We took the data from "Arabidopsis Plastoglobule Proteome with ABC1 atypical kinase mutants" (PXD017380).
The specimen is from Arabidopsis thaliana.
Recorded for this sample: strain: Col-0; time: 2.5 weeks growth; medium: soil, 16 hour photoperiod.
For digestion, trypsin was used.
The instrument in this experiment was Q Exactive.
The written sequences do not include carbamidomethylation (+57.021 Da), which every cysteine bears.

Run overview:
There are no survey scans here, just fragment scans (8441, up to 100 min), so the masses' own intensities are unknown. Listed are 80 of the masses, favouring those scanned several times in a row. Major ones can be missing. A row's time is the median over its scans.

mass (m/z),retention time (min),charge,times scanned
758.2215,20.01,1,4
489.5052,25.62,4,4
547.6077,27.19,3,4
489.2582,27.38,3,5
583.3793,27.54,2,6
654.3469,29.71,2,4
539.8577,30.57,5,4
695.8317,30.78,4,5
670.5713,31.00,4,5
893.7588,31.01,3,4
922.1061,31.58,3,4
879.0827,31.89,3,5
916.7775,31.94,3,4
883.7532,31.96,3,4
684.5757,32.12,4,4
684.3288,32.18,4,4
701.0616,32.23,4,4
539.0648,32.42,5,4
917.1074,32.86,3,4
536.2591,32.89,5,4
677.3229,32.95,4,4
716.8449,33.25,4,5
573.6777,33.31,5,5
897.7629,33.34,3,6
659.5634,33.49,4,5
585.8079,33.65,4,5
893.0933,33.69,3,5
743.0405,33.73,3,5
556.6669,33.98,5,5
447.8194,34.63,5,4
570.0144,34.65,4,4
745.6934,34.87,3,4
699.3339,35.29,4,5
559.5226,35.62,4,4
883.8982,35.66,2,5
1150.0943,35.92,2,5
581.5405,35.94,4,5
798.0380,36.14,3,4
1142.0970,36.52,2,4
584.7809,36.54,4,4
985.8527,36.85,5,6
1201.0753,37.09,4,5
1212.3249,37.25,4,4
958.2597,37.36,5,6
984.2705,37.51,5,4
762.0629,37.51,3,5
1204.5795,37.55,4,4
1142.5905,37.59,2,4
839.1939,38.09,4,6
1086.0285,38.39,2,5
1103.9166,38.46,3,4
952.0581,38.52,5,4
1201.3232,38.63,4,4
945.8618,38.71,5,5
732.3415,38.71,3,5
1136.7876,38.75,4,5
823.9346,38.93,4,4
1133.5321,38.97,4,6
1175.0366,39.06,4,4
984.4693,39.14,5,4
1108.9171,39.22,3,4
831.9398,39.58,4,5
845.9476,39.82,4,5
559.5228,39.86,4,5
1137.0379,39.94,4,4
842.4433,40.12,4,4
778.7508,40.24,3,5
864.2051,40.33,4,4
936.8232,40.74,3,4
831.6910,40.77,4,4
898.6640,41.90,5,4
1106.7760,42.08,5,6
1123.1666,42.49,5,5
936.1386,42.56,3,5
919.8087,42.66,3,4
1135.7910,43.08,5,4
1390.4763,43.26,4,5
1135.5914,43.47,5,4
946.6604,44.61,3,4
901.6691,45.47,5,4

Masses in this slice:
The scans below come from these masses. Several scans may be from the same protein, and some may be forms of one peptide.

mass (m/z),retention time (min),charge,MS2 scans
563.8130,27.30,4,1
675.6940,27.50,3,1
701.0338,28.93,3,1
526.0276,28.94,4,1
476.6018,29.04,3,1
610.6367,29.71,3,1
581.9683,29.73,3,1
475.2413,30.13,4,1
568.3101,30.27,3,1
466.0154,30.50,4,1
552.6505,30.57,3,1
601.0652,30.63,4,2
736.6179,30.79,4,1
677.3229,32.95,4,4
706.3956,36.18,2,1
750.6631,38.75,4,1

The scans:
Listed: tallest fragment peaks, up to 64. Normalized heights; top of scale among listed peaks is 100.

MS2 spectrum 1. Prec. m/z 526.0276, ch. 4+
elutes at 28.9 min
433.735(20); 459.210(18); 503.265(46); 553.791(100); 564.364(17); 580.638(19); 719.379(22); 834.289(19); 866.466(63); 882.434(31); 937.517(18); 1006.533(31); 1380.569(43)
Match: SQKDIFYITGSSKEQLEK
Confidence: uncertain
Not ruled out: -
Source protein: Endoplasmin homolog (HSP90-7, Q9STX5), if the peptide is right
Identified fragments:
| m/z | ion |
|---|---|
| 503.265 | y9^2 |
| 553.791 | y10^2 +T |
| 719.379 | b6 |
| 882.434 | b7 +Y |

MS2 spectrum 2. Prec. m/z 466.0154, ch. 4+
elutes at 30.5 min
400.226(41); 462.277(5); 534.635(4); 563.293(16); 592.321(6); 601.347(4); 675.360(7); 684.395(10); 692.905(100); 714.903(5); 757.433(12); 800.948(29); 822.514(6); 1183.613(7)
Match: LFSEPVRLVEKYPAGR
Confidence: probable
Not ruled out: -
Source protein: Presequence protease 1, chloroplastic/mitochondrial (PREP1, Q9LJL3)
Identified fragments:
| m/z | ion |
|---|---|
| 400.226 | y4 |
| 563.293 | y5 +Y |
| 692.905 | y12^2 |
| 462.277 | y12^3 |
| 757.433 | y13^2 +E |
| 800.948 | y14^2 +S |
| 684.395 | y12-17^2 |

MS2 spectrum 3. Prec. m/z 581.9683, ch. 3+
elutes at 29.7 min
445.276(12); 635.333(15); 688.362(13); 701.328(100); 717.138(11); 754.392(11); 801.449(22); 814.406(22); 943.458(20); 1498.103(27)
Match: LRSDGGDIELDQLNAK
Confidence: probable
Not ruled out: -
Source protein: Uncharacterized protein (C24_LOCUS8676, A0A5S9X107)
Identified fragments:
| m/z | ion |
|---|---|
| 445.276 | y4 |
| 688.362 | y6 +DQ |
| 801.449 | y7 +L |
| 701.328 | b7 |
| 814.406 | b8 +I |
| 943.458 | b9 +E |

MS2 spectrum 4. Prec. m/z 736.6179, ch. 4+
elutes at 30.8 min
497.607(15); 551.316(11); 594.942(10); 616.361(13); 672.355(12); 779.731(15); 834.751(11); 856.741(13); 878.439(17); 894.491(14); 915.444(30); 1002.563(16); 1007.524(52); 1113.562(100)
Match: VTIEM(ox)QPDPEKATQEEVEEKNILEK
Confidence: probable
Not ruled out: -
Source protein: Presequence protease 1, chloroplastic/mitochondrial (PREP1, Q9LJL3)
Identified fragments:
| m/z | ion |
|---|---|
| 616.361 | y5 |
| 1002.563 | y8 +EEK |
| 551.316 | y9^2 +V |
| 894.491 | y15^2 |
| 1007.524 | y17^2 +PE |
| 1113.562 | y19^2 +PD |

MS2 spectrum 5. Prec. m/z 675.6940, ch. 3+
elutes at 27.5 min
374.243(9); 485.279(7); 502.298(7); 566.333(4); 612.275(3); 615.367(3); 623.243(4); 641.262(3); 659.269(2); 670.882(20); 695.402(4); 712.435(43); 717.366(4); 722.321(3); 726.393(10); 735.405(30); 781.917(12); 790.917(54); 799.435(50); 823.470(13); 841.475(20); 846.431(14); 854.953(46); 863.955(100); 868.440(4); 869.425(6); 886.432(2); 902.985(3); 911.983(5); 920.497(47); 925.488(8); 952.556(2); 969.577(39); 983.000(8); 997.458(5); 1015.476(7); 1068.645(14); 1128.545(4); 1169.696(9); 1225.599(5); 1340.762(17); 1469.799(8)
Match: ANIEQEGNTVKEPIQNIK
Confidence: secure
Not ruled out: -
Source protein: Lipoxygenase 2, chloroplastic (LOX2, P38418)
Identified fragments:
| m/z | ion |
|---|---|
| 374.243 | y3 +NIK |
| 502.298 | y4 +Q |
| 712.435 | y6 +PI |
| 841.475 | y7 +E |
| 969.577 | y8 +K |
| 1068.645 | y9 +V |
| 1169.696 | y10 +T |
| 1340.762 | y12 +GN |
| 670.882 | y12^2 |
| 1469.799 | y13 +E |
| 735.405 | y13^2 |
| 799.435 | y14^2 +Q |
| 863.955 | y15^2 +E |
| 920.497 | y16^2 +I |
| 823.470 | y7-18 |
| 952.556 | y8-17 |
| 726.393 | y13-18^2 |
| 790.917 | y14-17^2 |
| 854.953 | y15-18^2 |
| 911.983 | y16-17^2 |
| 566.333 | internal PIQNI |

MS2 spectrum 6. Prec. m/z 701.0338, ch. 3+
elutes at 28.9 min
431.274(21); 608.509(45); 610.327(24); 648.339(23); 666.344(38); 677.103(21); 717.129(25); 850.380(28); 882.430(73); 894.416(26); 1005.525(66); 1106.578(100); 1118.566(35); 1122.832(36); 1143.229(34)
Match: SQKDIFYITGSSKEQLEK
Confidence: uncertain
Not ruled out: -
Source protein: Endoplasmin homolog (HSP90-7, Q9STX5), if the peptide is right
Identified fragments:
| m/z | ion |
|---|---|
| 1005.525 | y9 |
| 1106.578 | y10 +T |
| 610.327 | y11^2 +I |
| 882.430 | b7 |

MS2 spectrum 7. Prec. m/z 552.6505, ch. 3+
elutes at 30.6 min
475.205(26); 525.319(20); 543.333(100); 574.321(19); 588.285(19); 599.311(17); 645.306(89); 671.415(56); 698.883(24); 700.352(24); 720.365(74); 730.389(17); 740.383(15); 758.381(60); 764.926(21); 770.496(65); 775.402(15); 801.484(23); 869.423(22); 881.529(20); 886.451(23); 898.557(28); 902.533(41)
Match: KACDLGLQVKPWIK
Confidence: secure
Not ruled out: -
Source protein: Aconitate hydratase 3, mitochondrial (ACO3, Q9SIB9)
Identified fragments:
| m/z | ion |
|---|---|
| 543.333 | y4 |
| 770.496 | y6 +VK |
| 898.557 | y7 +Q |
| 475.205 | b4 |
| 588.285 | b5 +L |
| 645.306 | b6 +G |
| 886.451 | b8 +LQ |
| 698.883 | b12^2 |
| 525.319 | y4-18 |
| 881.529 | y7-17 |
| 740.383 | b7-18 |
| 869.423 | b8-17 |

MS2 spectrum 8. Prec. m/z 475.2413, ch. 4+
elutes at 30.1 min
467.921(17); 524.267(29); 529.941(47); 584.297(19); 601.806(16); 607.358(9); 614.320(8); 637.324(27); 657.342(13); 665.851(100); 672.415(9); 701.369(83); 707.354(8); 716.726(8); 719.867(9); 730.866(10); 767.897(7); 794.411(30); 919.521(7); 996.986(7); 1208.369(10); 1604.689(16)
Match: FYWAPTREDRIGVCK
Confidence: probable
Not ruled out: -
Source protein: Ribulose bisphosphate carboxylase/oxygenase activase, chloroplastic (RCA, P10896)
Identified fragments:
| m/z | ion |
|---|---|
| 665.851 | y11^2 |
| 701.369 | y12^2 +A |
| 794.411 | y13^2 +W |
| 529.941 | y13^3 |
| 584.297 | y14^3 +Y |
| 657.342 | y11-17^2 |

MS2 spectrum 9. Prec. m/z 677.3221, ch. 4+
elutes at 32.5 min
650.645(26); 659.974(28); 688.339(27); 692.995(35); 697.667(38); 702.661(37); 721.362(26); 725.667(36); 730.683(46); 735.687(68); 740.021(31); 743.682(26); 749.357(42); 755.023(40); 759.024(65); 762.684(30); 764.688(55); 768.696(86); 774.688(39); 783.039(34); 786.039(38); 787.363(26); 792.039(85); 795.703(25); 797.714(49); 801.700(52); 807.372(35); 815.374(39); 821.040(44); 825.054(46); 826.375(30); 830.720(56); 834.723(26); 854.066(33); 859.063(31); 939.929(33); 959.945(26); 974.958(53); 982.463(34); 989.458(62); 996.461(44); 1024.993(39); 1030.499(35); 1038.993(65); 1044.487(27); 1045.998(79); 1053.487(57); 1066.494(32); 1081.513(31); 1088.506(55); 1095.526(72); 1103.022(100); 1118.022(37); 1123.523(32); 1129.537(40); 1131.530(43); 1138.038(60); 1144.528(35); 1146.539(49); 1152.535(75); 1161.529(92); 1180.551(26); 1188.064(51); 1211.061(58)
Match: unknown

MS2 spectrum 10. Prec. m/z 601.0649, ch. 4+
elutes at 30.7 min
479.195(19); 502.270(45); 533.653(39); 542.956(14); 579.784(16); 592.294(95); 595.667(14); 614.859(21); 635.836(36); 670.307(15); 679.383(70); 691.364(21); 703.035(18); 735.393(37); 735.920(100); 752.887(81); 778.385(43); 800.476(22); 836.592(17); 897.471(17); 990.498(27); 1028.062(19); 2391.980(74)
Match: TPPKDSTGIPHILEHSVLCGSR
Confidence: probable
Not ruled out: -
Source protein: Presequence protease 1, chloroplastic/mitochondrial (PREP1, Q9LJL3) (or a close relative)
Identified fragments:
| m/z | ion |
|---|---|
| 479.195 | y4 |
| 592.294 | y5 +L |
| 691.364 | y6 +V |
| 778.385 | y7 +S |
| 635.836 | y11^2 |
| 752.887 | y13^2 +PH |
| 502.270 | y13^3 |
| 897.471 | b9 |
| 679.383 | b13^2 |
| 735.393 | b14-17^2 |

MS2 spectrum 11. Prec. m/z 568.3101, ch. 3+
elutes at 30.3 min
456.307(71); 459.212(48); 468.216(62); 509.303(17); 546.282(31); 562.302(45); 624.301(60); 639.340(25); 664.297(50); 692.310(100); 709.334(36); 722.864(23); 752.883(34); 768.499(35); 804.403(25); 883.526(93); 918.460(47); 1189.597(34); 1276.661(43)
Match: DRDFSAKDALQPVLK
Confidence: probable
Not ruled out: -
Source protein: Protein ACTIVITY OF BC1 COMPLEX KINASE 3, chloroplastic (ABC1K3, Q9MA15)
Identified fragments:
| m/z | ion |
|---|---|
| 768.499 | y7 |
| 883.526 | y8 +D |
| 468.216 | b8^2 |
| 624.301 | b11^2 +ALQ |
| 459.212 | b8-18^2 |
| 562.302 | prec-18^3 |

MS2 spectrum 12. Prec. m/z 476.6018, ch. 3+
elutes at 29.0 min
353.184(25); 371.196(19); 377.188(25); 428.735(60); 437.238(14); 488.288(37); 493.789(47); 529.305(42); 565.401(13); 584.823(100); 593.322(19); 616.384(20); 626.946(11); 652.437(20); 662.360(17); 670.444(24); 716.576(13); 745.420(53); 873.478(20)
Match: ELQALQEKLEAR
Confidence: secure
Not ruled out: -
Source protein: Protein CROWDED NUCLEI 1 (CRWN1, F4HRT5)
Identified fragments:
| m/z | ion |
|---|---|
| 488.288 | y4 |
| 616.384 | y5 +K |
| 745.420 | y6 +E |
| 873.478 | y7 +Q |
| 437.238 | y7^2 |
| 493.789 | y8^2 +L |
| 529.305 | y9^2 +A |
| 593.322 | y10^2 +Q |
| 371.196 | b3 +ELQ |
| 428.735 | y7-17^2 |
| 584.823 | y10-17^2 |
| 353.184 | b3-18 |

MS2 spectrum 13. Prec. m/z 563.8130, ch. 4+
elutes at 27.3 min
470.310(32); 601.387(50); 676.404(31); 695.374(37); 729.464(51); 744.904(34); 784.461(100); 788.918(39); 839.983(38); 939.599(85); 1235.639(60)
Relative to scan 5, the neutral mass is about 227.16 Da heavier. Moved by the same mass, divided by the ion's charge: that scan's y4 to 729.464 (y6 here), y6 to 939.599 (y8 here), y12^2 to 784.461 (y14^2 here).
Match: ANIEQEGNTVKEPIQNIKVK
Confidence: uncertain
Not ruled out: -
Source protein: Lipoxygenase 2, chloroplastic (LOX2, P38418), if the peptide is right
Identified fragments:
| m/z | ion |
|---|---|
| 729.464 | y6 |
| 939.599 | y8 +PI |
| 470.310 | y8^2 |
| 784.461 | y14^2 |
| 839.983 | y15-18^2 |

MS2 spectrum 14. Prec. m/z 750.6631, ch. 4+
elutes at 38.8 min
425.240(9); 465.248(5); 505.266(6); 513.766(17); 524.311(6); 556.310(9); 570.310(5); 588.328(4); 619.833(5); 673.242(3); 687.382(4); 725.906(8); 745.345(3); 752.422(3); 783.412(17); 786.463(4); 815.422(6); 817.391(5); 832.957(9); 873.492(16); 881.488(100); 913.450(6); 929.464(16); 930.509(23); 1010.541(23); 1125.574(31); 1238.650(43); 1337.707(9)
Match: LGSDSNKINPLVPVDLVIDHSVQVDVAR
Confidence: secure
Not ruled out: -
Source protein: Aconitate hydratase 3, mitochondrial (ACO3, Q9SIB9)
Identified fragments:
| m/z | ion |
|---|---|
| 687.382 | y6 |
| 873.492 | y8 +SV |
| 1010.541 | y9 +H |
| 1125.574 | y10 +D |
| 1337.707 | y12 +VI |
| 725.906 | y13^2 +L |
| 783.412 | y14^2 +D |
| 832.957 | y15^2 +V |
| 815.422 | b8 |
| 929.464 | b9 +N |
| 513.766 | b10^2 +P |
| 570.310 | b11^2 +L |
| 1238.650 | b12 +V |
| 619.833 | b12^2 |
| 881.488 | b17^2 |
| 425.240 | internal PVDL |
| 465.248 | internal VIDH |
| 524.311 | internal PVDLV |

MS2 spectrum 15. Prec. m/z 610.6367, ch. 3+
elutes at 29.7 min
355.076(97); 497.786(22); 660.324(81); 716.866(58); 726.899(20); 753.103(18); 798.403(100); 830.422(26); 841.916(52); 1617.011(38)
Match: FSYIAEREADEATLSK
Confidence: probable
Not ruled out: -
Source protein: Protein CROWDED NUCLEI 1 (CRWN1, F4HRT5)
Identified fragments:
| m/z | ion |
|---|---|
| 660.324 | y12^2 |
| 716.866 | y13^2 +I |
| 798.403 | y14^2 +Y |
| 841.916 | y15^2 +S |

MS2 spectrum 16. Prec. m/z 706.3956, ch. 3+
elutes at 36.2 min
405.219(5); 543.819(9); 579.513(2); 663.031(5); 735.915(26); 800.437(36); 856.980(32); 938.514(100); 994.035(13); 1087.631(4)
Match: LQYLEGVIDERNVNITLK
Confidence: probable
Not ruled out: -
Source protein: Lipoxygenase 2, chloroplastic (LOX2, P38418)
Identified fragments:
| m/z | ion |
|---|---|
| 543.819 | y9^2 |
| 735.915 | y13^2 |
| 800.437 | y14^2 +E |
| 856.980 | y15^2 +L |
| 938.514 | y16^2 +Y |
| 405.219 | b3 +LQY |
| 994.035 | y17-17^2 |

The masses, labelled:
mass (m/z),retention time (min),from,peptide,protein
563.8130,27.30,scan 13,ANIEQEGNTVKEPIQNIKVK (uncertain),"LOX2, if the peptide is right"
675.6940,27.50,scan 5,ANIEQEGNTVKEPIQNIK,LOX2
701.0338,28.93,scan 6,SQKDIFYITGSSKEQLEK (uncertain),"HSP90-7, if the peptide is right"
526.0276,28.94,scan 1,SQKDIFYITGSSKEQLEK (uncertain),"HSP90-7, if the peptide is right"
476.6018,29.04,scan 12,ELQALQEKLEAR,CRWN1
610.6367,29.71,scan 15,FSYIAEREADEATLSK,CRWN1
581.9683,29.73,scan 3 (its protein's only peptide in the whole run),LRSDGGDIELDQLNAK,Uncharacterized protein (A0A5S9X107) (rests on one peptide)
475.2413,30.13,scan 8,FYWAPTREDRIGVCK,RCA
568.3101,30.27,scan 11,DRDFSAKDALQPVLK,ABC1K3
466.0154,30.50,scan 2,LFSEPVRLVEKYPAGR,PREP1
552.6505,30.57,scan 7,KACDLGLQVKPWIK,ACO3
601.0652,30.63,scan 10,TPPKDSTGIPHILEHSVLCGSR,PREP1 (or a close relative)
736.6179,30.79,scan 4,VTIEM(ox)QPDPEKATQEEVEEKNILEK,PREP1
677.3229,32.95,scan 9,unknown,-
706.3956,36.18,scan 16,LQYLEGVIDERNVNITLK,LOX2
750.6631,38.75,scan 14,LGSDSNKINPLVPVDLVIDHSVQVDVAR,ACO3

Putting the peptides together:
- Scans 2, 4 and 10: 3 peptides of Presequence protease 1, chloroplastic/mitochondrial (PREP1, Q9LJL3). These scans cover residues 152-173, 360-375 and 562-586 of its 1080 residues. 1 of the peptides could also come from a close relative.
- Scans 5 and 16: 2 peptides of Lipoxygenase 2, chloroplastic (LOX2, P38418). These scans cover residues 57-74 and 847-864 of its 896 residues. Scan 13 may belong here too.
- Scans 7 and 14: 2 peptides of Aconitate hydratase 3, mitochondrial (ACO3, Q9SIB9). These scans cover residues 203-230 and 551-564 of its 990 residues.
- Scans 12 and 15: 2 peptides of Protein CROWDED NUCLEI 1 (CRWN1, F4HRT5). These scans cover residues 212-227 and 322-333 of its 1132 residues.